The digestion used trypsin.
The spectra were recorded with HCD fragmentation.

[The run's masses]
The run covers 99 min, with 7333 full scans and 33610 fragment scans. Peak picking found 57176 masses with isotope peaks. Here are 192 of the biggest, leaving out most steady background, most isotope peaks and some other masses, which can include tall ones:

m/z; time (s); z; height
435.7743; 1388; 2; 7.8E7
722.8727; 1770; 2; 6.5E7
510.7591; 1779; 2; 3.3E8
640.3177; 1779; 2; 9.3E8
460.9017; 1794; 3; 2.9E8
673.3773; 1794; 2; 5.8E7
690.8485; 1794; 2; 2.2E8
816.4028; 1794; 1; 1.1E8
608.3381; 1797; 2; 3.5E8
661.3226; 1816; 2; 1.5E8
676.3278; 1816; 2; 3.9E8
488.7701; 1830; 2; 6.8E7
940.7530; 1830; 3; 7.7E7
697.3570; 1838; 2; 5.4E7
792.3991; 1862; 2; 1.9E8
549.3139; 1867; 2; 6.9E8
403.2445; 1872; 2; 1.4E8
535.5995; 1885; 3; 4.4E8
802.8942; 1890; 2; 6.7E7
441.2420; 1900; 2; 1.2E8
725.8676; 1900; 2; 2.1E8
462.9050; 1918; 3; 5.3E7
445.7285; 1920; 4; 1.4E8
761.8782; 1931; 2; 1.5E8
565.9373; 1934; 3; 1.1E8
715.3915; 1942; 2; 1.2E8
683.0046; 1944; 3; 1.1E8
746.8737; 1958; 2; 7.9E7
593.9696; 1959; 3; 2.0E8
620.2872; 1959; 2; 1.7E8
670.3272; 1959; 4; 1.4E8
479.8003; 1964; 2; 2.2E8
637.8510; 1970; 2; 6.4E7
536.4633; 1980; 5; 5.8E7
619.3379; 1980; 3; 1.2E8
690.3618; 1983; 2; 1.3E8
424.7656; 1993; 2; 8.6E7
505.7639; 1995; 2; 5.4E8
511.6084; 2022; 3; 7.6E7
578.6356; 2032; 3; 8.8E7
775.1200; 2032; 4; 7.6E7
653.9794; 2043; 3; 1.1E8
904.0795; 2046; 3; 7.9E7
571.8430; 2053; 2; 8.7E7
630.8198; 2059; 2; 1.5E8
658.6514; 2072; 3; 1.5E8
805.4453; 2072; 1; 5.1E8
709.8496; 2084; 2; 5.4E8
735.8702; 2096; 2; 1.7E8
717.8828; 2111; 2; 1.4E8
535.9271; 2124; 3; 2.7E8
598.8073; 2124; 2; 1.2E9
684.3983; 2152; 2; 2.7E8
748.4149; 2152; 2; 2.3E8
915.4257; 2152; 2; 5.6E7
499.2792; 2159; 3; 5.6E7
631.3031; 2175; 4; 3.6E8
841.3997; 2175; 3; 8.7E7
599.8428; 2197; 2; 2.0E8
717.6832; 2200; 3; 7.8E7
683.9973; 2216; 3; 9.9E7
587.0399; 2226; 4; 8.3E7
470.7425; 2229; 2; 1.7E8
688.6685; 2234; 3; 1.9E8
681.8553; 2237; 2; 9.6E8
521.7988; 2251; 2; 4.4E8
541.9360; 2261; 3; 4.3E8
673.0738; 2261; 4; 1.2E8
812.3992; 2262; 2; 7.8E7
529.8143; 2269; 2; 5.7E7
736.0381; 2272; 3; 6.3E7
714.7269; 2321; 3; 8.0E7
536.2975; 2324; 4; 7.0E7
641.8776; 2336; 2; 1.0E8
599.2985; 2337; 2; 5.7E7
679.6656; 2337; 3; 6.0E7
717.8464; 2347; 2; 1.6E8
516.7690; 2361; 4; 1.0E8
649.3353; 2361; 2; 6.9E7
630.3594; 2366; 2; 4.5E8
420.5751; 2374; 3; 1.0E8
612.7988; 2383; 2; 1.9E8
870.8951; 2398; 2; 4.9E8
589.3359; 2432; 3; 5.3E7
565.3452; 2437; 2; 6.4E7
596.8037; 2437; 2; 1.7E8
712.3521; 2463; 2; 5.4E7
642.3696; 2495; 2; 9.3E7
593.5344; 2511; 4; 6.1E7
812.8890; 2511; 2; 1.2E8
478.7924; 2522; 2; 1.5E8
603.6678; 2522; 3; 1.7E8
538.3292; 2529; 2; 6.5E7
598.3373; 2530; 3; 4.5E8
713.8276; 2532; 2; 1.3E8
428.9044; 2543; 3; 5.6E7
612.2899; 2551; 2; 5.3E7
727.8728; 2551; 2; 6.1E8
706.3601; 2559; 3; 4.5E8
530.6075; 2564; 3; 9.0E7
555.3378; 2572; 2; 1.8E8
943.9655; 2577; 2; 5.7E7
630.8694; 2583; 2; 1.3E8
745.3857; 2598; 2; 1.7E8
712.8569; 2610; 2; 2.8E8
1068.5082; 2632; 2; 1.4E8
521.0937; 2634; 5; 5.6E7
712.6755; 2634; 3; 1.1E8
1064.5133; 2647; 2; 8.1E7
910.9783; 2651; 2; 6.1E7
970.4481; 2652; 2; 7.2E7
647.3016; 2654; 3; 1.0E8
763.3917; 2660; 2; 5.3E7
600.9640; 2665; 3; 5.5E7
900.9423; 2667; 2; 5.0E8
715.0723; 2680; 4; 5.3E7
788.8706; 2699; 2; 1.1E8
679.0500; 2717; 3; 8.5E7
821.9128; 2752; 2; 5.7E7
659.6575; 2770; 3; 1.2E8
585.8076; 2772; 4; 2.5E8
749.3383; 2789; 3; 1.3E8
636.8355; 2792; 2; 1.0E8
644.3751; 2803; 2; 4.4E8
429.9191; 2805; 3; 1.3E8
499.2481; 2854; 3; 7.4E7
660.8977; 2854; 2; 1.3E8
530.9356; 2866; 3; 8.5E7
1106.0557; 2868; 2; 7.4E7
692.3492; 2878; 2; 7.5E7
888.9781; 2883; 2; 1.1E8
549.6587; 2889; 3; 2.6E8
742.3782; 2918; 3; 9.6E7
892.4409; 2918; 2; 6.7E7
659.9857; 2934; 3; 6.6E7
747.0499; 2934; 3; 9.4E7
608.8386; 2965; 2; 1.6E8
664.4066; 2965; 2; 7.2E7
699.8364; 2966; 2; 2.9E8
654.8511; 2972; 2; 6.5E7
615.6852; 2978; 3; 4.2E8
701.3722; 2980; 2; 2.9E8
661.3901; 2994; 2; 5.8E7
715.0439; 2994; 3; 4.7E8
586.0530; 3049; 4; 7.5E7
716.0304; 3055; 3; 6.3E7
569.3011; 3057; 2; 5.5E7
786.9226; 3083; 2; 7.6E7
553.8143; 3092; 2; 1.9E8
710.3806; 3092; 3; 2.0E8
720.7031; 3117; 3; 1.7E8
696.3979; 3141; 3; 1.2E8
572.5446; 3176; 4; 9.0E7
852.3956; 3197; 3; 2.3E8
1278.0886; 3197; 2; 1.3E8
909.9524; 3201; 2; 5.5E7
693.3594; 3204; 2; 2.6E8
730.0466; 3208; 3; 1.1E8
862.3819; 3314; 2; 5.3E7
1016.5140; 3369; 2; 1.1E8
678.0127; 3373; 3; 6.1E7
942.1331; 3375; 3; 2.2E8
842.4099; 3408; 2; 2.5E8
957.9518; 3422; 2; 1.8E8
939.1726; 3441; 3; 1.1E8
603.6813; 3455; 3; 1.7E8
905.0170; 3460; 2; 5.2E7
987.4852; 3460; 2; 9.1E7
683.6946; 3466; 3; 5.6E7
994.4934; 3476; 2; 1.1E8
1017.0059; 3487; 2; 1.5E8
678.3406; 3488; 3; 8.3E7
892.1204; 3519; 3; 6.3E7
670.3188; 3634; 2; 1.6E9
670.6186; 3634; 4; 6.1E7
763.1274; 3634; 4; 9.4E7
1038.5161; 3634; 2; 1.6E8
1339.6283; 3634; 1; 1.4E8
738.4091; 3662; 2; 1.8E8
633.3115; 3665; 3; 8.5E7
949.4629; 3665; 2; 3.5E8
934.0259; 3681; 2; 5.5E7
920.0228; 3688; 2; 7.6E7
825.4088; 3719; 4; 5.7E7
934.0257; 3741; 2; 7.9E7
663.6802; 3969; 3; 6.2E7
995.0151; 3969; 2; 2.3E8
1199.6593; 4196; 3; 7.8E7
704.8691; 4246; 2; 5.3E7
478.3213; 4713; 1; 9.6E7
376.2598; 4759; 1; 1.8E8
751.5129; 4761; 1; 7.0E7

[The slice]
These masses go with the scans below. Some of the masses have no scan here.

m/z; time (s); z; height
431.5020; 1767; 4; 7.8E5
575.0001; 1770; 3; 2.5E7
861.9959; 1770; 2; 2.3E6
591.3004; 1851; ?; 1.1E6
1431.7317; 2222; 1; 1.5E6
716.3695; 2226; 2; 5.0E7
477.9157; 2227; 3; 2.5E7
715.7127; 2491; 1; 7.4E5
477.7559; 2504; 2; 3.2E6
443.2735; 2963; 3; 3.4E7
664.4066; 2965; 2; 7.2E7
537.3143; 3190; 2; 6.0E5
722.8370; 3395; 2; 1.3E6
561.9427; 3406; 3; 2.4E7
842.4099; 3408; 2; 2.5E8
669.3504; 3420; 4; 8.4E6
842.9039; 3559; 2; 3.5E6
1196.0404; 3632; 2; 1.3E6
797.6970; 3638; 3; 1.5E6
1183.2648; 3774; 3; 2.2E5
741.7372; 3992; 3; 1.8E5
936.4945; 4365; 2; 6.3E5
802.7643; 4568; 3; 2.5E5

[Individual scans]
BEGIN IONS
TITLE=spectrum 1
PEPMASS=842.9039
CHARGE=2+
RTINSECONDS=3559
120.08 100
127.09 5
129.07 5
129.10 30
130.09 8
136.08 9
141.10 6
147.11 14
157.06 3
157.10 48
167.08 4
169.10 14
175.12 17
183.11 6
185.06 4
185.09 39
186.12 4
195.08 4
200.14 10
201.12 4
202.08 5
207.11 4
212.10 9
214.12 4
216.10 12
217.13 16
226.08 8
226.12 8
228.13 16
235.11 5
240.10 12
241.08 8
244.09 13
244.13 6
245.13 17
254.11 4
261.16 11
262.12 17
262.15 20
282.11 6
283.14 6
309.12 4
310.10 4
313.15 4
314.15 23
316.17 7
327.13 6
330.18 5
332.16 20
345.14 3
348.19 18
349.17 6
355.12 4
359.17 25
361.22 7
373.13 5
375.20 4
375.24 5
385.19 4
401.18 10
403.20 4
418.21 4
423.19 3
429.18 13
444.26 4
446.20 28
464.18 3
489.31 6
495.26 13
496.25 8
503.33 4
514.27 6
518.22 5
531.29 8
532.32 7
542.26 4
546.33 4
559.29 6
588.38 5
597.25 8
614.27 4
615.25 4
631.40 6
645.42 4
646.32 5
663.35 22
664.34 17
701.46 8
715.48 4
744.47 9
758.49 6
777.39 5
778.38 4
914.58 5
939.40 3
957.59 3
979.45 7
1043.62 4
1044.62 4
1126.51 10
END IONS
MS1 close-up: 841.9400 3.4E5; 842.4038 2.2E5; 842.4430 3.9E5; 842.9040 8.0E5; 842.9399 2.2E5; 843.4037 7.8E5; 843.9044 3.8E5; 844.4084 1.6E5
Fragment assignments:
y1 +K 147.11
y2 +N 261.16
y3 +S 348.19
y4 +F 495.26
y6 +PA 663.35
y7 +N 777.39
y9 +SN[+0.9840] 979.45
y10 +F 1126.51
b2 +SP 185.09
b3 +F 332.16
b4 +N 446.20
b5 +I 559.29
y1-H2O 129.10
y1-NH3 130.09
y2-NH3 244.13
y3-H2O 330.18
y6-NH3 646.32
b2-H2O 167.08
b3-H2O 314.15
b4-NH3 429.18
b5-NH3 542.26
a2 157.10
a5 531.29
int(PA-CO) 141.10
int(PA) 169.10
int(NI-CO) 200.14
int(SN) 202.08
int(FS-CO) 207.11
int(NP) 212.10
int(PF-CO) 217.13
int(NI) 228.13
int(FS) 235.11
int(PF) 245.13
int(FN) 262.12
int(NPA) 283.14
int(PAF) 316.17
int(N[+0.9840]NP) 327.13
int(PFN) 359.17
int(FNI) 375.20
int(PAFS) 403.20
int(FSN[+0.9840]N) 464.18
imm. F 120.08
Suggested sequence: SPFNIFSN[+0.9840]NPAFSNK
Chance of being right: 0.80
Not ruled out: SPFNIFSNN[+0.9840]PAFSNK, probability 0.15
The doubt is over which residue is modified.

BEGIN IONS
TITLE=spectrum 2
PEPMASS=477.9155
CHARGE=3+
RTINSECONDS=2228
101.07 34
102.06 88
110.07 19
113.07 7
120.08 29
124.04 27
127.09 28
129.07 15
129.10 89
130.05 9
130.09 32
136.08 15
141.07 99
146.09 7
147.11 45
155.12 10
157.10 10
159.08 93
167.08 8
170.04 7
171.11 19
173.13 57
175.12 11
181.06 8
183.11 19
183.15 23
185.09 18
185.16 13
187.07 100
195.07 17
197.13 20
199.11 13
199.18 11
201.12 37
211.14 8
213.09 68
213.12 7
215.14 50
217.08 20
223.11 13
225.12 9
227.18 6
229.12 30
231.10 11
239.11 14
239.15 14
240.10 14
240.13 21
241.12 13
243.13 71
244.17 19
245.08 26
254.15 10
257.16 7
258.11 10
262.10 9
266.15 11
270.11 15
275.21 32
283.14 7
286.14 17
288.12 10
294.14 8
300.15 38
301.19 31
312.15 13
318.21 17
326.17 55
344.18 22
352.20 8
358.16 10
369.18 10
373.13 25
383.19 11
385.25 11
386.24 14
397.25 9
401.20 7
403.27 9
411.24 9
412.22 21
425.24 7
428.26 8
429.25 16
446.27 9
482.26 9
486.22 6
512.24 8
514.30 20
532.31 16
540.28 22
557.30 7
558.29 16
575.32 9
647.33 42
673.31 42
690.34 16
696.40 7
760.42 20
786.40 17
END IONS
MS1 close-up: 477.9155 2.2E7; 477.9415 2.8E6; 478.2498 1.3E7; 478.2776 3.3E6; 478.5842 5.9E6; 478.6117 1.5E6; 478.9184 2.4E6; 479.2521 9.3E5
Fragment assignments:
y1 +K 147.11
y2 +K[+43.0058] 318.21
y3 +Q 446.27
y4 +E 575.32
y5 +D 690.34
b2 +GE 187.07
b3 +L 300.15
y1-H2O 129.10
y1-NH3 130.09
y2-NH3 301.19
y3-H2O 428.26
y3-NH3 429.25
y4-H2O 557.30
y4-NH3 558.29
y5-NH3 673.31
y6-NH3 786.40
b5-H2O 512.24
a2 159.08
int(LET-H2O) 326.17
int(LET) 344.18
int(LDE) 358.16
int(DEQ) 373.13
int(LDEQ) 486.22
imm. Q 101.07
imm. E 102.06
Suggested sequence: GELETVLDEQK[+43.0058]K
Chance of being right: 0.85

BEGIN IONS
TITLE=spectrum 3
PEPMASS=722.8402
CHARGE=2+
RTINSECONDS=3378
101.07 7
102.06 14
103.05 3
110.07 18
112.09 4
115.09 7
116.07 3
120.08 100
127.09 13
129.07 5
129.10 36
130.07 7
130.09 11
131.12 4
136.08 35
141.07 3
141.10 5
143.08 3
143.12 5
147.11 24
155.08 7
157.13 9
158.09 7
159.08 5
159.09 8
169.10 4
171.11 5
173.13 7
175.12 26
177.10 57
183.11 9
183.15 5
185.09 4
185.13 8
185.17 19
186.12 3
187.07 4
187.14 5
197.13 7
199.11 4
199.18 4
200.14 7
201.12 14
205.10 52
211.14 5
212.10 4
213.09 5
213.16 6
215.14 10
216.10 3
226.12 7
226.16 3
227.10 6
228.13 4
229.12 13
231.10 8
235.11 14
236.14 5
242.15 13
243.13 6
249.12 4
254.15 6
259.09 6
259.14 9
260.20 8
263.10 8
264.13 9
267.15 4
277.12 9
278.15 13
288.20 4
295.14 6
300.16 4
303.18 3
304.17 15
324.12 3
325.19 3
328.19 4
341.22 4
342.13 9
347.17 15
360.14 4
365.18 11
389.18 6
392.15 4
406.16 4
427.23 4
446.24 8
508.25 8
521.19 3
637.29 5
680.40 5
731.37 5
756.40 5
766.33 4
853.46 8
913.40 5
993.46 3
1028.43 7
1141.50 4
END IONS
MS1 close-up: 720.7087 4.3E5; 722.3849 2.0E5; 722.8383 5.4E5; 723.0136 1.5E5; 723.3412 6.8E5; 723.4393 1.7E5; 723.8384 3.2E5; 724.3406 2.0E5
Fragment assignments:
y1 +K 147.11
y2 +M 278.15
y4 +TE 508.25
y5 +E 637.29
y6 +E 766.33
y7 +F 913.40
y8 +D 1028.43
y9 +I 1141.50
b2 +GF 205.10
b3 +V 304.17
y1-H2O 129.10
y1-NH3 130.09
y3-H2O 389.18
a2 177.10
int(VID) 328.19
int(DFE) 392.15
int(FEE) 406.16
int(DFEE) 521.19
imm. E 102.06
imm. F 120.08
Suggested sequence: GFVIDFEETEMK
Chance of being right: 0.99

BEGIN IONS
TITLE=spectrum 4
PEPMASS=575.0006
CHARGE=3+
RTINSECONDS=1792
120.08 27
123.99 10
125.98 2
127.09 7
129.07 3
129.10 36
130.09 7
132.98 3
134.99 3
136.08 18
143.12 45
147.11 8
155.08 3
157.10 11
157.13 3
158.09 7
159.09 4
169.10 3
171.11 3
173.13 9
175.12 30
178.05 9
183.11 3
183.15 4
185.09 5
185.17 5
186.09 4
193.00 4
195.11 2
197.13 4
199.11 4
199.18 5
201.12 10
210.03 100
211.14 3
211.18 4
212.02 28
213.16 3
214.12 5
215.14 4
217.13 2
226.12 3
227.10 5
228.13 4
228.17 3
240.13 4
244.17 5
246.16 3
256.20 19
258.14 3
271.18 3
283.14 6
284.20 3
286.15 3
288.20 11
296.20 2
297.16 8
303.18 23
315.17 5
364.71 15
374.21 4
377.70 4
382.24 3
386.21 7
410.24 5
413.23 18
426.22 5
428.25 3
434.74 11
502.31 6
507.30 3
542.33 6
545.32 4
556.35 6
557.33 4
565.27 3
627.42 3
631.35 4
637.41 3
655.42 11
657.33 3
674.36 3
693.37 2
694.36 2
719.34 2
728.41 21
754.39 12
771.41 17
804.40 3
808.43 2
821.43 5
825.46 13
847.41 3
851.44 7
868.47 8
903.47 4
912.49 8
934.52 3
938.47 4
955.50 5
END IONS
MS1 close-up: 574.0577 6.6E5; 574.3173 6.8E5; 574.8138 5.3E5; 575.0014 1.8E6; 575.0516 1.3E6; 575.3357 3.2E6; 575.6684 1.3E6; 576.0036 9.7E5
Fragment assignments:
y1 +R 175.12
y2 +A 246.16
y3 +Q 374.21
y4 +K[+43.0058] 545.32
y5 +E 674.36
y6 +P 771.41
y6 2+ 386.21
y7 +P 868.47
y7 2+ 434.74
y8 +S 955.50
b2 +VK 228.17
b6 542.33
b7 +I 655.42
y1-NH3 158.09
y5-NH3 657.33
y6-NH3 754.39
y6-NH3 2+ 377.70
y7-NH3 851.44
y7-NH3 2+ 426.22
y8-NH3 938.47
b2-NH3 211.14
a7 627.42
Suggested sequence: VKGGLSIISPPEK[+43.0058]QAR
Chance of being right: 0.85

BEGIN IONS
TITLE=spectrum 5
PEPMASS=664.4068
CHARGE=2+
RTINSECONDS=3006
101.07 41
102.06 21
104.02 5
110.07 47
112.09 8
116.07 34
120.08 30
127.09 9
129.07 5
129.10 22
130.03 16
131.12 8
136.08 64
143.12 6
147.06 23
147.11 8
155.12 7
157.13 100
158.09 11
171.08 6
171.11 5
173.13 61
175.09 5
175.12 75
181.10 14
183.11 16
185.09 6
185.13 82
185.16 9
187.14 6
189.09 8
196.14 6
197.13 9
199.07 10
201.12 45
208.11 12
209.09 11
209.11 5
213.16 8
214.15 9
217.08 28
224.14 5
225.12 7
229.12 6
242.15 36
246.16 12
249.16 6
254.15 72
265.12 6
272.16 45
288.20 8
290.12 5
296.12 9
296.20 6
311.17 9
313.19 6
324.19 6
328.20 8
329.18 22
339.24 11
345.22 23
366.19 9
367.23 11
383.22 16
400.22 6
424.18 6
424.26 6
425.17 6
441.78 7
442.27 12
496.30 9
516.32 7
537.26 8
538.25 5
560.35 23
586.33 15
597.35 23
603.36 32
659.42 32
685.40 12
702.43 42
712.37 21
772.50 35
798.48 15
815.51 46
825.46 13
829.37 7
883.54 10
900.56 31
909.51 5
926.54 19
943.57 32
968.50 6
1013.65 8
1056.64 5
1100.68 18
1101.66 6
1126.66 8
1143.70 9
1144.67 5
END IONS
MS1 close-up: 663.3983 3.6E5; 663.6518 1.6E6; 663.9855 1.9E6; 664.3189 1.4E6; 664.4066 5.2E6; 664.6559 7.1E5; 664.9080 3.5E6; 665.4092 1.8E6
Fragment assignments:
y1 +R 175.12
y2 +I 288.20
y3 +G 345.22
y4 +K[+43.0058] 516.32
y5 +S 603.36
y6 +V 702.43
y7 +L 815.51
y8 +Q 943.57
b2 +AL 185.13
b3 +S 272.16
y1-NH3 158.09
y3-NH3 328.20
y5-NH3 586.33
y6-NH3 685.40
y7-NH3 798.48
y8-NH3 926.54
y10-NH3 1126.66
b3-H2O 254.15
b4-H2O 367.23
a2 157.13
int(SLQ-H2O) 311.17
int(SLQ) 329.18
int(LSLQ) 442.27
imm. Q 101.07
imm. R-NH3 112.09
Suggested sequence: ALSLQLVSK[+43.0058]GIR
Chance of being right: 0.90

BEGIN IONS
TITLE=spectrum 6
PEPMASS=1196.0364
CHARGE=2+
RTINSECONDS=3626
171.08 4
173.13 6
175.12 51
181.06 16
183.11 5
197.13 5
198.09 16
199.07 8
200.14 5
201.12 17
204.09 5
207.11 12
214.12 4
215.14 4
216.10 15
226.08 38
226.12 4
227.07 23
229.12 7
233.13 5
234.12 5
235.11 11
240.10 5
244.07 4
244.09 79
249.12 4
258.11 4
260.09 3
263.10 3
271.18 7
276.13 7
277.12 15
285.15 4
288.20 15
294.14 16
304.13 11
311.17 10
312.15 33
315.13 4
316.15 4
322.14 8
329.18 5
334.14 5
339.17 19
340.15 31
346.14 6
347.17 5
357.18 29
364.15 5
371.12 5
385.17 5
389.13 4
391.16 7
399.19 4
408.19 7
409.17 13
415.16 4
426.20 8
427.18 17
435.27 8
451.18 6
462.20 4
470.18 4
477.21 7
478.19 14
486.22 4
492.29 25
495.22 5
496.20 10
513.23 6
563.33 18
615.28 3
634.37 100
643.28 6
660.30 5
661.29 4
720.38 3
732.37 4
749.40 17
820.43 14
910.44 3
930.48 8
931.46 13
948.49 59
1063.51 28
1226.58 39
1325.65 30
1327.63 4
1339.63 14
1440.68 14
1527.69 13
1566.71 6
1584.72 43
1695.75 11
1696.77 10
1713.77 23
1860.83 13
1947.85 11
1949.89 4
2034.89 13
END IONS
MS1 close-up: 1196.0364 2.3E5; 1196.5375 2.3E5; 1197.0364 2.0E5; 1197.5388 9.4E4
Fragment assignments:
y1 +R 175.12
y2 +I 288.20
y3 +F 435.27
y4 +G 492.29
y5 +A 563.33
y6 +A 634.37
y7 +D 749.40
y8 +A 820.43
y9 +Q 948.49
y10 +D 1063.51
y11 +Y 1226.58
y12 +V 1325.65
y13 +D 1440.68
y14 +S 1527.69
y15 +G 1584.72
y16 +E 1713.77
y17 +F 1860.83
y18 +S 1947.85
y19 +S 2034.89
b2 +QD 244.09
b3 +I 357.18
y2-NH3 271.18
y7-NH3 732.37
y9-H2O 930.48
y9-NH3 931.46
y15-H2O 1566.71
y16-H2O 1695.75
b2-H2O 226.08
b2-NH3 227.07
b3-H2O 339.17
b3-NH3 340.15
b4-H2O 426.20
b4-NH3 427.18
b5-H2O 513.23
b6-H2O 660.30
b6-NH3 661.29
a2 216.10
a3 329.18
int(IS-CO) 173.13
int(IS-H2O) 183.11
int(IS) 201.12
int(SF-CO) 207.11
int(DI) 229.12
int(SF) 235.11
int(FE-CO) 249.12
int(ADA) 258.11
int(GSD) 260.09
int(AGF) 276.13
int(FE) 277.12
int(SSF-H2O) 304.13
int(DQA) 315.13
int(DIS) 316.15
int(SSF) 322.14
int(FEG) 334.14
int(SFE-H2O) 346.14
int(AAGF) 347.17
int(SFE) 364.15
int(EGSD) 389.13
int(SSFE) 451.18
int(YDQA) 478.19
Suggested sequence: QDISSFEGSDVYDQADAAGFIR
Chance of being right: 0.99

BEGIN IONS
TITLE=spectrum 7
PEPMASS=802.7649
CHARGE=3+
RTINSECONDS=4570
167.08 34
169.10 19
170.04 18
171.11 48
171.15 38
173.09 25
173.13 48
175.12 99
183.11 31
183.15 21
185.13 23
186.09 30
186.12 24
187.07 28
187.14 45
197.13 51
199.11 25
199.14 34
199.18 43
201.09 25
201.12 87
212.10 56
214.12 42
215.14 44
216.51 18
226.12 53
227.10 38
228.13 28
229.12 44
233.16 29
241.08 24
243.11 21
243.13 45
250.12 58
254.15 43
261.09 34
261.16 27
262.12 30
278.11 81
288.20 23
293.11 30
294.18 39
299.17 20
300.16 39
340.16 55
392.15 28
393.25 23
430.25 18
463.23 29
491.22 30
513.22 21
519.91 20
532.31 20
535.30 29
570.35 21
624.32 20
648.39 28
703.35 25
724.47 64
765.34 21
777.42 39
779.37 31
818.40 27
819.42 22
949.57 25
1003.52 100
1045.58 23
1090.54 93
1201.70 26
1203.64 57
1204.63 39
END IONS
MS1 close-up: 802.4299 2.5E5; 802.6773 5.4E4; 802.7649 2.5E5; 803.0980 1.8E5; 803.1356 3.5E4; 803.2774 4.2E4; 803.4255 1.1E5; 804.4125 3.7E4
Fragment assignments:
y1 +R 175.12
y4 +FNV 535.30
y5 +L 648.39
y6 +E 777.42
y8 +PE 1003.52
y9 +S 1090.54
y10 +L 1203.64
b2 +NY 278.11
b3 +N 392.15
b4 +V 491.22
b7 +VVE 818.40
b2-NH3 261.09
a2 250.12
a4 463.23
Suggested sequence: NYNVVVEIASILSPEELFNVR via the M+1 peak
Chance of being right: 0.99

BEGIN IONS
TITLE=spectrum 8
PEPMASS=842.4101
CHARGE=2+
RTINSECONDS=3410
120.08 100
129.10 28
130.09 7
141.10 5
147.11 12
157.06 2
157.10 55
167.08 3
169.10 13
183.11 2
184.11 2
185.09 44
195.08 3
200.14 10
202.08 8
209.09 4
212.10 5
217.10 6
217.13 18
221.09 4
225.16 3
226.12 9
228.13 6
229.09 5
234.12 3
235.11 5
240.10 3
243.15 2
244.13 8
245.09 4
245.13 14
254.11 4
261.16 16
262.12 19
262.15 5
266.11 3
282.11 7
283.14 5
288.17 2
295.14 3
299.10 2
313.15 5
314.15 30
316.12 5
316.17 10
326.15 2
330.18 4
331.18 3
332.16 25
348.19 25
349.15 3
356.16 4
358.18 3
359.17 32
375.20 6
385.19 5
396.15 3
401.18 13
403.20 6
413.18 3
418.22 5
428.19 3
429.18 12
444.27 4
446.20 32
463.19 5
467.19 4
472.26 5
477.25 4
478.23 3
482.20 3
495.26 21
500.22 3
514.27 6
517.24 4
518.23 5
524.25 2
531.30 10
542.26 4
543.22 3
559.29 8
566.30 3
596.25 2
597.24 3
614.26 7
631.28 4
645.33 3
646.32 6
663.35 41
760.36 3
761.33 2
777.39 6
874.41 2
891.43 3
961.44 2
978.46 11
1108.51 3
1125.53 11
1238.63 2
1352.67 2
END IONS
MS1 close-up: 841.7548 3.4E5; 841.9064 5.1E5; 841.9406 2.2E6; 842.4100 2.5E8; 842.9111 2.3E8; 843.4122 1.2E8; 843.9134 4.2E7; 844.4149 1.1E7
Fragment assignments:
y1 +K 147.11
y2 +N 261.16
y3 +S 348.19
y4 +F 495.26
y5 +A 566.30
y6 +P 663.35
y7 +N 777.39
y8 +N 891.43
y9 +S 978.46
y10 +F 1125.53
y11 +I 1238.63
b2 +SP 185.09
b3 +F 332.16
b4 +N 446.20
b5 +I 559.29
y1-H2O 129.10
y1-NH3 130.09
y2-H2O 243.15
y2-NH3 244.13
y3-H2O 330.18
y4-H2O 477.25
y4-NH3 478.23
y6-H2O 645.33
y6-NH3 646.32
y7-NH3 760.36
y8-NH3 874.41
y9-NH3 961.44
y10-NH3 1108.51
b2-H2O 167.08
b3-H2O 314.15
b4-H2O 428.19
b4-NH3 429.18
b5-NH3 542.26
a2 157.10
a5 531.30
int(PA-CO) 141.10
int(PA) 169.10
int(NP-CO) 184.11
int(NI-CO) 200.14
int(SN) 202.08
int(NP) 212.10
int(FS-H2O) 217.10
int(PF-CO) 217.13
int(NI) 228.13
int(NN) 229.09
int(FN-CO) 234.12
int(FS) 235.11
int(PF) 245.13
int(FN) 262.12
int(NPA) 283.14
int(SNN) 316.12
int(PAF) 316.17
int(NNP) 326.15
int(FSN) 349.15
int(PFN) 359.17
int(FNI) 375.20
int(PAFS) 403.20
int(SNNP) 413.18
int(FSNN) 463.19
int(PAFSN) 517.24
imm. F 120.08
Suggested sequence: SPFNIFSNNPAFSNK
Chance of being right: 0.99

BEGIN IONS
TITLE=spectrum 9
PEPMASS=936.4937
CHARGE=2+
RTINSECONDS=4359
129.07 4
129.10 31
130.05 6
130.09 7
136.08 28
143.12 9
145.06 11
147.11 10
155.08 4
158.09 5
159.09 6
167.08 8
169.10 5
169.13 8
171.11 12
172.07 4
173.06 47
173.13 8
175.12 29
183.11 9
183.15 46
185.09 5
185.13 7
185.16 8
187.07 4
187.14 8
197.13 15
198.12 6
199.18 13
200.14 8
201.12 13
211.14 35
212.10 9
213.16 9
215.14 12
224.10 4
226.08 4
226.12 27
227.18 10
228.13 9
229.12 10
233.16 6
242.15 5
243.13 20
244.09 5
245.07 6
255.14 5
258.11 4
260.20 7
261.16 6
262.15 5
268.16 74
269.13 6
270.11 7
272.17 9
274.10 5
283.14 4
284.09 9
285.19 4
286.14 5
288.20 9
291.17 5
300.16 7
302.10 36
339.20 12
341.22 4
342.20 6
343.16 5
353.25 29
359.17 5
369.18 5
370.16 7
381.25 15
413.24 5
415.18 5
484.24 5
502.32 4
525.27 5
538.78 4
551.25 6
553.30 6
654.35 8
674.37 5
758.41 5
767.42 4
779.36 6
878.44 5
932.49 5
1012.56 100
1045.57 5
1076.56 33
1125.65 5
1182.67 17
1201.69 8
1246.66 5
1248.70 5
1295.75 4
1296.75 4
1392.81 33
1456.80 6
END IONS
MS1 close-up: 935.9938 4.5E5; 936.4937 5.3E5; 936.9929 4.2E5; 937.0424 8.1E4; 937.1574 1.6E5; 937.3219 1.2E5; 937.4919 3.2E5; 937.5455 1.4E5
Fragment assignments:
y1 +R 175.12
y9 1076.56
y9 2+ 538.78
y11 +GI 1246.66
y13 +PL 1456.80
b2 +GD 173.06
b3 +E 302.10
b4 +L 415.18
y1-NH3 158.09
y9-CH4SO 1012.56
y11-CH4SO 1182.67
y12-CH4SO 1295.75
y13-CH4SO 1392.81
b3-H2O 284.09
a2 145.06
a3 274.10
y12-CH4SO 13C 1296.75
Suggested sequence: GDELPLGIPQLM[+15.9949]MALTR via the M+1 peak
Chance of being right: 0.40
Not ruled out: GDELPLGIPQLMM[+15.9949]ALTR via the M+1 peak, probability 0.25
The doubt is over which residue is modified.

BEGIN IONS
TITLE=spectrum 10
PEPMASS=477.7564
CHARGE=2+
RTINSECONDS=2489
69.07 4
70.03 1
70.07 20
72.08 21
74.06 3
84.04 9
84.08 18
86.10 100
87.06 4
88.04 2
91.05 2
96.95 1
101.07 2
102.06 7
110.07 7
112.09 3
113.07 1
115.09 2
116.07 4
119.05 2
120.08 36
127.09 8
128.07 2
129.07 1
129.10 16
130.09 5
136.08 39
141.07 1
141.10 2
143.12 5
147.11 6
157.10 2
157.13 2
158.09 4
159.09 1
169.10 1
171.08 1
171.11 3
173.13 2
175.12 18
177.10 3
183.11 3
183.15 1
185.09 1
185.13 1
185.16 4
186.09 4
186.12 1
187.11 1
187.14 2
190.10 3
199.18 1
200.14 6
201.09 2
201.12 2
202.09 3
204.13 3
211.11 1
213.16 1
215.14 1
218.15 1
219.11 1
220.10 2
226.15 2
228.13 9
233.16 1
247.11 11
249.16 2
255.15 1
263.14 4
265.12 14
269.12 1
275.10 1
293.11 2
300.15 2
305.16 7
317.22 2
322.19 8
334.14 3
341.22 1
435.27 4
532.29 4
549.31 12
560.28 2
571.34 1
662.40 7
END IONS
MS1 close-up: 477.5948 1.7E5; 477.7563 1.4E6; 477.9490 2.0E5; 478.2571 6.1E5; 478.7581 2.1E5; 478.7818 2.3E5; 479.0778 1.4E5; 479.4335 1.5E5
Fragment assignments:
y1 +R 175.12
y2 +F 322.19
y3 +I 435.27
y4 +N 549.31
y5 +I 662.40
b2 +EY 293.11
y1-NH3 158.09
y2-NH3 305.16
y4-NH3 532.29
b2-H2O 275.10
a1 102.06
a2 265.12
int(IN-CO) 200.14
int(IN) 228.13
int(INI) 341.22
imm. E-H2O 84.04
imm. L/I 86.10
imm. N 87.06
imm. R-NH3 112.09
imm. F 120.08
imm. Y 136.08
Suggested sequence: EYINIFR
Chance of being right: 0.95

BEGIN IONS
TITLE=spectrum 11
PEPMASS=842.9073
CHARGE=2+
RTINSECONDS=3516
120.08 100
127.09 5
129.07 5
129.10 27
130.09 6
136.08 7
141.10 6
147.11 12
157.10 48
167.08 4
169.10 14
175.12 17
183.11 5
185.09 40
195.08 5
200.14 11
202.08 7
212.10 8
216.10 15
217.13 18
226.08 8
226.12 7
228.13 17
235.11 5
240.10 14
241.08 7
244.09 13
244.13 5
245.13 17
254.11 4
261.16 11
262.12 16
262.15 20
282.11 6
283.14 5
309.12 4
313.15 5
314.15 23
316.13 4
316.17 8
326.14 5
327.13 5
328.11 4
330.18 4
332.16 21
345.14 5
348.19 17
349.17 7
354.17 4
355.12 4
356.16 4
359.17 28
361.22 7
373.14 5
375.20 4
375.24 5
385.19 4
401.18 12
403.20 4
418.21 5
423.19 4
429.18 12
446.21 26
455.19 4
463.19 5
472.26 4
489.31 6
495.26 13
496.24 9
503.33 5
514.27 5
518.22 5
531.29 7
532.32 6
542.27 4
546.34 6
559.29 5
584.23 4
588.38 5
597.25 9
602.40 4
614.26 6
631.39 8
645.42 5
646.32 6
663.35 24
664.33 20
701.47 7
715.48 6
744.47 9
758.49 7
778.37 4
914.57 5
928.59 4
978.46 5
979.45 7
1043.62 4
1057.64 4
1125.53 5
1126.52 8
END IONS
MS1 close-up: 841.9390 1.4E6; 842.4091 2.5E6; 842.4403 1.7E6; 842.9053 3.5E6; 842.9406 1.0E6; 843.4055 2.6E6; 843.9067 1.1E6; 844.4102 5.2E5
Relative to scan 8, the neutral mass is about 0.99 Da heavier. Shared peaks include scan 8's b3, b4, b5, y1, y2, y3, y4 and y6. Shifted by that mass: scan 8's y7 to 778.37, y9 to 979.45, y10 to 1126.52.
Fragment assignments:
y1 +K 147.11
y2 +N 261.16
y3 +S 348.19
y4 +F 495.26
y6 +PA 663.35
y7 +N[+0.9840] 778.37
y9 +SN 979.45
y10 +F 1126.52
b2 +SP 185.09
b3 +F 332.16
b4 +N 446.21
b5 +I 559.29
y1-H2O 129.10
y1-NH3 130.09
y2-NH3 244.13
y3-H2O 330.18
y6-NH3 646.32
b2-H2O 167.08
b3-H2O 314.15
b4-NH3 429.18
b5-NH3 542.27
a2 157.10
a5 531.29
int(PAF) 316.17
int(NN[+0.9840]P) 327.13
int(PFN) 359.17
int(FNI) 375.20
int(PAFS) 403.20
imm. F 120.08
Suggested sequence: SPFNIFSNN[+0.9840]PAFSNK
Chance of being right: 0.75
Not ruled out: SPFNIFSNNPAFSNK via the M+1 peak, probability 0.10
A deamidated peptide is hard to tell from a heavier isotope of the unmodified one.

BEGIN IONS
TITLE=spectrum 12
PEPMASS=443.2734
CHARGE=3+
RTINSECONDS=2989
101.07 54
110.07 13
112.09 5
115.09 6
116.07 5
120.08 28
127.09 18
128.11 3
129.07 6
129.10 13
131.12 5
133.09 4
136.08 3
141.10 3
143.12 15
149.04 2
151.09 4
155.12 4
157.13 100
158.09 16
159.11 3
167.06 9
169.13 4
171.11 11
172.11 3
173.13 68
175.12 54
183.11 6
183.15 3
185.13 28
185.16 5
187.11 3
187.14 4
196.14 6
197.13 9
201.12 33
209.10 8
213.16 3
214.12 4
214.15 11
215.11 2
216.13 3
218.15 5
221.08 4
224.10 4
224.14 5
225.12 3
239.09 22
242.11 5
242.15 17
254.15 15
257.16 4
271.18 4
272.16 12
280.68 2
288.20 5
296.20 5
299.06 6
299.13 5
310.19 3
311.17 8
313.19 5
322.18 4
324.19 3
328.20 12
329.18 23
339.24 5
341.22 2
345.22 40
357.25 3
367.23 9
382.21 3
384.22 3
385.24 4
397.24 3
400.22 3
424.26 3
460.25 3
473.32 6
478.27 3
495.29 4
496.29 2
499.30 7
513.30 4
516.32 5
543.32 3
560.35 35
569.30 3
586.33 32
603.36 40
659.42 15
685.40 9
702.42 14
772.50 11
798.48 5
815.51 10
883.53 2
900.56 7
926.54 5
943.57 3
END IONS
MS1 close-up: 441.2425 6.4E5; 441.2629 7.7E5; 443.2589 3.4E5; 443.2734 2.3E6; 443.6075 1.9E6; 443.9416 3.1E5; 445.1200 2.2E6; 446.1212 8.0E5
Same neutral mass as scan 5, in a different charge state and at about the same time. Recurring here: scan 5's y1, y2, y3, y4, y5, y6, y7 and y8.
Fragment assignments:
y1 +R 175.12
y2 +I 288.20
y3 +G 345.22
y4 +K[+43.0058] 516.32
y5 +S 603.36
y6 +V 702.42
y7 +L 815.51
y8 +Q 943.57
b2 +AL 185.13
b3 +S 272.16
b4 +L 385.24
b5 +Q 513.30
y1-NH3 158.09
y2-NH3 271.18
y3-NH3 328.20
y4-NH3 499.30
y5-NH3 586.33
y6-NH3 685.40
y7-NH3 798.48
y8-NH3 926.54
b3-H2O 254.15
b4-H2O 367.23
b5-H2O 495.29
a2 157.13
a4 357.25
int(GI-CO) 143.12
int(VS-CO) 159.11
int(GI) 171.11
int(LS-CO) 173.13
int(LS-H2O) 183.11
int(LV-CO) 185.16
int(VS) 187.11
int(LS) 201.12
int(LV) 213.16
int(LQ-CO) 214.15
int(LQ) 242.15
int(SLQ-H2O) 311.17
int(SLQ) 329.18
int(QLV) 341.22
imm. Q 101.07
imm. R-NH3 112.09
Suggested sequence: ALSLQLVSK[+43.0058]GIR
Chance of being right: 0.90

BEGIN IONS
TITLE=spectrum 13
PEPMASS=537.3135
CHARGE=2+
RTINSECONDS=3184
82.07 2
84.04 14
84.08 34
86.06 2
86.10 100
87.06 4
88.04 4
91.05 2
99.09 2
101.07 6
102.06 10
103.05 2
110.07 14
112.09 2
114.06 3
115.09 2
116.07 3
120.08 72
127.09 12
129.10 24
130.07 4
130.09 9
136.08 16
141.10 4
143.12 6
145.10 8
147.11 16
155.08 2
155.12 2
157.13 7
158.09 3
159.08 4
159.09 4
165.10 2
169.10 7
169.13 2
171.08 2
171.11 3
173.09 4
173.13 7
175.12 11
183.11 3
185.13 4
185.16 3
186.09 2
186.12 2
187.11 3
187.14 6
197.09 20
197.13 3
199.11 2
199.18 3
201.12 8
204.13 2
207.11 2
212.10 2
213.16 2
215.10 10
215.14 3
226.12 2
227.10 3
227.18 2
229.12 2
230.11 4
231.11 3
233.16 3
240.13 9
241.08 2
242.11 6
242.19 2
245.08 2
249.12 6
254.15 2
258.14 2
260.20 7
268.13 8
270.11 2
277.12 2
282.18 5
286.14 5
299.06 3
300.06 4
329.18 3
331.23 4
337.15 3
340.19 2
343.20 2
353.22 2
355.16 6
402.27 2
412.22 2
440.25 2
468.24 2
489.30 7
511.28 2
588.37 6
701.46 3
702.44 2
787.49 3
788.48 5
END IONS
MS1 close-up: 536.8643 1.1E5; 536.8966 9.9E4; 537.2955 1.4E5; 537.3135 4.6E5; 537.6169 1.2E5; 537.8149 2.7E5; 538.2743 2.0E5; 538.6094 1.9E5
Fragment assignments:
y1 +K 147.11
y2 +L 260.20
y3 +A 331.23
y4 +A 402.27
y5 +S 489.30
y6 +V 588.37
y7 +L 701.46
y8 +S 788.48
b1 +[+42.0106]-A 114.06
b2 +T 215.10
b3 +A 286.14
y1-H2O 129.10
y1-NH3 130.09
y2-H2O 242.19
b2-H2O 197.09
b3-H2O 268.13
b4-H2O 355.16
b5-H2O 468.24
a1 86.06
a2 187.11
a3 258.14
int(SAA-H2O) 212.10
int(SAA) 230.11
int(VSAA) 329.18
int(SAAL) 343.20
imm. K-NH3 84.08
imm. L/I 86.10
Suggested sequence: [+42.0106]-ATASLVSAALK
Chance of being right: 0.99

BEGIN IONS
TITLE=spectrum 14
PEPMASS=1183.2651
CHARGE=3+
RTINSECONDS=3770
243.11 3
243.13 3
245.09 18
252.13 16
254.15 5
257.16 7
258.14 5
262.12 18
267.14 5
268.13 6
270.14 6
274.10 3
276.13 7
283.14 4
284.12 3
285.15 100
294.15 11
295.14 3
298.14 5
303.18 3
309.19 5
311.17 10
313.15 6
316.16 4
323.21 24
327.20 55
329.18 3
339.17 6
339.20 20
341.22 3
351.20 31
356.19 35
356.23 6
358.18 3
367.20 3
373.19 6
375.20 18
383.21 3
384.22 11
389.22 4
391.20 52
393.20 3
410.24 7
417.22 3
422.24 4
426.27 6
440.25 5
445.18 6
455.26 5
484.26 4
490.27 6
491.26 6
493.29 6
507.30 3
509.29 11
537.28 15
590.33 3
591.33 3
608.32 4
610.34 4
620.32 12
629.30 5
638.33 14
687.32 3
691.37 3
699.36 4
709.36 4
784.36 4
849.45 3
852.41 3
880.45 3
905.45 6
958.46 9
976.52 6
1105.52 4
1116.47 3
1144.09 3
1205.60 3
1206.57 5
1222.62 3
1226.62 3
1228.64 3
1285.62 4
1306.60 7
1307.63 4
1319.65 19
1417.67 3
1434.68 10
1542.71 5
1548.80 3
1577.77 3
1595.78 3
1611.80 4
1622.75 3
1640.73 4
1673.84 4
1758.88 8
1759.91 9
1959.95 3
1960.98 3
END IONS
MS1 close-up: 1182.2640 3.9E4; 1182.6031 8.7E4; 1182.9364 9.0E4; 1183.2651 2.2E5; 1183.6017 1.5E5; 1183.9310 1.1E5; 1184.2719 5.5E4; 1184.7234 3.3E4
Fragment assignments:
y3 +VDR 389.22
y9 958.46
y10 +F 1105.52
y11 +T 1206.57
y12 +L 1319.65
y13 +D 1434.68
y16 +PVK 1758.88
y22 2+ 1228.64
b2 +NF 262.12
b3 +L 375.20
y5-NH3 629.30
y13-NH3 1417.67
y29-NH3 2+ 1577.77
b2-NH3 245.09
b3-NH3 358.18
Suggested sequence: NFLAGEEDN[+0.9840]VISQIQKPVKDLTFPGSAQEVDR via the M+2 peak
Chance of being right: 0.65
Not ruled out: NFLAGEEDNVISQIQ[+0.9840]KPVKDLTFPGSAQEVDR via the M+2 peak, probability 0.10; NFLAGEEDNVISQIQKPVKDLTFPGSAQEVDR via the M+3 peak, probability 0.10; NFLAGEEDNVISQ[+0.9840]IQKPVKDLTFPGSAQEVDR via the M+2 peak, probability 0.05
A deamidated peptide is hard to tell from a heavier isotope of the unmodified one.

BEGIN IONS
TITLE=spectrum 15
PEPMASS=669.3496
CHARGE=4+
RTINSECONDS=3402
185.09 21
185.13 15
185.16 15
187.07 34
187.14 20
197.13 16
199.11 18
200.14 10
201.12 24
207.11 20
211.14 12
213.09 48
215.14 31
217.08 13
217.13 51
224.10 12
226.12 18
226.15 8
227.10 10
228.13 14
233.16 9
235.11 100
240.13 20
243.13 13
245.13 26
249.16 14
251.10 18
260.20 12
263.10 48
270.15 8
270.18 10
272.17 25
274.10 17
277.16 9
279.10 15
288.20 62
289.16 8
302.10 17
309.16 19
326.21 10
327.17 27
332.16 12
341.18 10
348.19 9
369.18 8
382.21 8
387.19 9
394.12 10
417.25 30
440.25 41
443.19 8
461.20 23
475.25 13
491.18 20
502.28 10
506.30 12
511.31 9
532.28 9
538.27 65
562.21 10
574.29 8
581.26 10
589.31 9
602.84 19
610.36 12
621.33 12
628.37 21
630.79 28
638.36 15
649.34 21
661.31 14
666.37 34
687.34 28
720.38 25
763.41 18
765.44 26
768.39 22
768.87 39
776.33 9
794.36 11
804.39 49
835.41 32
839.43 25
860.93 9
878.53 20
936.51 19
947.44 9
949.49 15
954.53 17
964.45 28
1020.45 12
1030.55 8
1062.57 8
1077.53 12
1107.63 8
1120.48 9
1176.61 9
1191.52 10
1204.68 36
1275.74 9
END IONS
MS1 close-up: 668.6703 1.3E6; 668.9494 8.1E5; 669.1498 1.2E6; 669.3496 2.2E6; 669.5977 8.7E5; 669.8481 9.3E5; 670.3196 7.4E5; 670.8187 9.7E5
Fragment assignments:
y2 +LR 288.20
y3 +E 417.25
y4 +D 532.28
y5 +E 661.31
y9 2+ 581.26
y10 2+ +V 630.79
y11 2+ +L 687.34
y12 2+ +Y 768.87
y13 2+ +A 804.39
y14 2+ +I 860.93
y14 3+ 574.29
b3 +GDT 274.10
b4 +I 387.19
b6 +KL 628.37
b10 954.53
b4-H2O 369.18
b6-H2O 610.36
b10-H2O 936.51
int(PAG) 226.12
int(PAGT) 327.17
int(IAY) 348.19
int(PAGTI) 440.25
Suggested sequence: GDTIKLPAGTIAYLVNRDDEDELR
Chance of being right: 0.99
Likely interfering peptide: EGVPTAVSHGLWLNIPDYDAPTQLVKPHER (5+, m/z 668.75): b2 187.07, y4 538.27, y5 666.37, y6 765.44, y7 878.53, y9 1107.63, y10 1204.68

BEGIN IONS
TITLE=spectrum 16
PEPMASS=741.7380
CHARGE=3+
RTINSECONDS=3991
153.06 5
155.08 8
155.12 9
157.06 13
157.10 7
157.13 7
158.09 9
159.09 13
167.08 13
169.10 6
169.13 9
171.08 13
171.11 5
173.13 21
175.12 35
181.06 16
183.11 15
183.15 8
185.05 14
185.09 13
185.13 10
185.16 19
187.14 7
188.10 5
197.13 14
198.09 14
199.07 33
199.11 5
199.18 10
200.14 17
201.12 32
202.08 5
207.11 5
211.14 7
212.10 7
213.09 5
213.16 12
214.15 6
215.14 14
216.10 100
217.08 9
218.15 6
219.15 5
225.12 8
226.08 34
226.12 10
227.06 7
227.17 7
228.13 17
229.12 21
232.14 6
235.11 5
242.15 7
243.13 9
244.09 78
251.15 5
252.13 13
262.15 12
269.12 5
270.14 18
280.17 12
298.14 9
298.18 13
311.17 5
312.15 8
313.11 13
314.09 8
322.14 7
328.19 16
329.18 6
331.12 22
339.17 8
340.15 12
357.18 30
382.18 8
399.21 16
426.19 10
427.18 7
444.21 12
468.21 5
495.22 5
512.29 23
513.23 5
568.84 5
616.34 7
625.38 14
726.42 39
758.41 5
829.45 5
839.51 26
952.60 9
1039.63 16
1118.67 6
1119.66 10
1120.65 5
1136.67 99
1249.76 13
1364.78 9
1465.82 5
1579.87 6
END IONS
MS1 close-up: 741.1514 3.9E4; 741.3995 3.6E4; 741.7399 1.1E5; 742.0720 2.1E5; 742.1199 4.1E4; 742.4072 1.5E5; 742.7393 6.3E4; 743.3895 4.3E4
Fragment assignments:
y1 +R 175.12
y2 +S 262.15
y3 +H 399.21
y4 +L 512.29
y5 +I 625.38
y6 +T 726.42
y7 +I 839.51
y8 +L 952.60
y9 +S 1039.63
y10 +P 1136.67
y10 2+ 568.84
y11 +L 1249.76
y12 +N[+0.9840] 1364.78
y13 +T 1465.82
y14 +N 1579.87
b2 +NE 244.09
b3 +L 357.18
b4 +S 444.21
y1-NH3 158.09
y3-NH3 382.18
y10-H2O 1118.67
b2-H2O 226.08
b2-NH3 227.06
b3-H2O 339.17
b3-NH3 340.15
b4-H2O 426.19
b4-NH3 427.18
b5-H2O 513.23
a2 216.10
a3 329.18
int(PS-CO) 157.10
int(PS-H2O) 167.08
int(LS-CO) 173.13
int(LS-H2O) 183.11
int(LP-CO) 183.15
int(PS) 185.09
int(IT-CO) 187.14
int(IT-H2O) 197.13
int(TN[+0.9840]-H2O) 199.07
int(LI-CO) 199.18
int(IN-CO) 200.14
int(LS) 201.12
int(LP) 211.14
int(IT) 215.14
int(TN[+0.9840]) 217.08
int(EL-H2O) 225.12
int(LI) 227.17
int(IN) 228.13
int(N[+0.9840]L) 229.12
int(EL) 243.13
int(LH) 251.15
int(LPS-H2O) 280.17
int(LPS) 298.18
int(NTN[+0.9840]-H2O) 313.11
int(NTN[+0.9840]) 331.12
Suggested sequence: NELSSINTN[+0.9840]LPSLITILHSR
Chance of being right: 0.90
Not ruled out: NELSSIN[+0.9840]TNLPSLITILHSR, probability 0.05
The doubt is over which residue is modified.

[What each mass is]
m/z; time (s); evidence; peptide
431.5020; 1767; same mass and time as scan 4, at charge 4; VKGGLSIISPPEK[+43.0058]QAR
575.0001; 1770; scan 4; VKGGLSIISPPEK[+43.0058]QAR
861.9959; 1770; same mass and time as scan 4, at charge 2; VKGGLSIISPPEK[+43.0058]QAR
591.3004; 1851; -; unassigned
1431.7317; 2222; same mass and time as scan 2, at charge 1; GELETVLDEQK[+43.0058]K
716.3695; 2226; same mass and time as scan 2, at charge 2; GELETVLDEQK[+43.0058]K
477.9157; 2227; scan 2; GELETVLDEQK[+43.0058]K
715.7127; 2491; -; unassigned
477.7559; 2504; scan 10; EYINIFR
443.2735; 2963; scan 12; ALSLQLVSK[+43.0058]GIR
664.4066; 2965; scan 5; ALSLQLVSK[+43.0058]GIR
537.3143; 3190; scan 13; [+42.0106]-ATASLVSAALK
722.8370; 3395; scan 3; GFVIDFEETEMK
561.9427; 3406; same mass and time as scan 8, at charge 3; SPFNIFSNNPAFSNK
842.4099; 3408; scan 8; SPFNIFSNNPAFSNK
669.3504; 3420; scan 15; GDTIKLPAGTIAYLVNRDDEDELR
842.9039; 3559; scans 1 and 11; SPFNIFSN[+0.9840]NPAFSNK (site uncertain)
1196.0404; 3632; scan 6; QDISSFEGSDVYDQADAAGFIR
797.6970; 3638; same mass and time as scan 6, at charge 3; QDISSFEGSDVYDQADAAGFIR
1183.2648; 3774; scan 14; NFLAGEEDN[+0.9840]VISQIQKPVKDLTFPGSAQEVDR via the M+2 peak (uncertain)
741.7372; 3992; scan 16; NELSSINTN[+0.9840]LPSLITILHSR (site uncertain)
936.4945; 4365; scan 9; GDELPLGIPQLM[+15.9949]MALTR via the M+1 peak (only a guess)
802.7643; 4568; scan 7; NYNVVVEIASILSPEELFNVR via the M+1 peak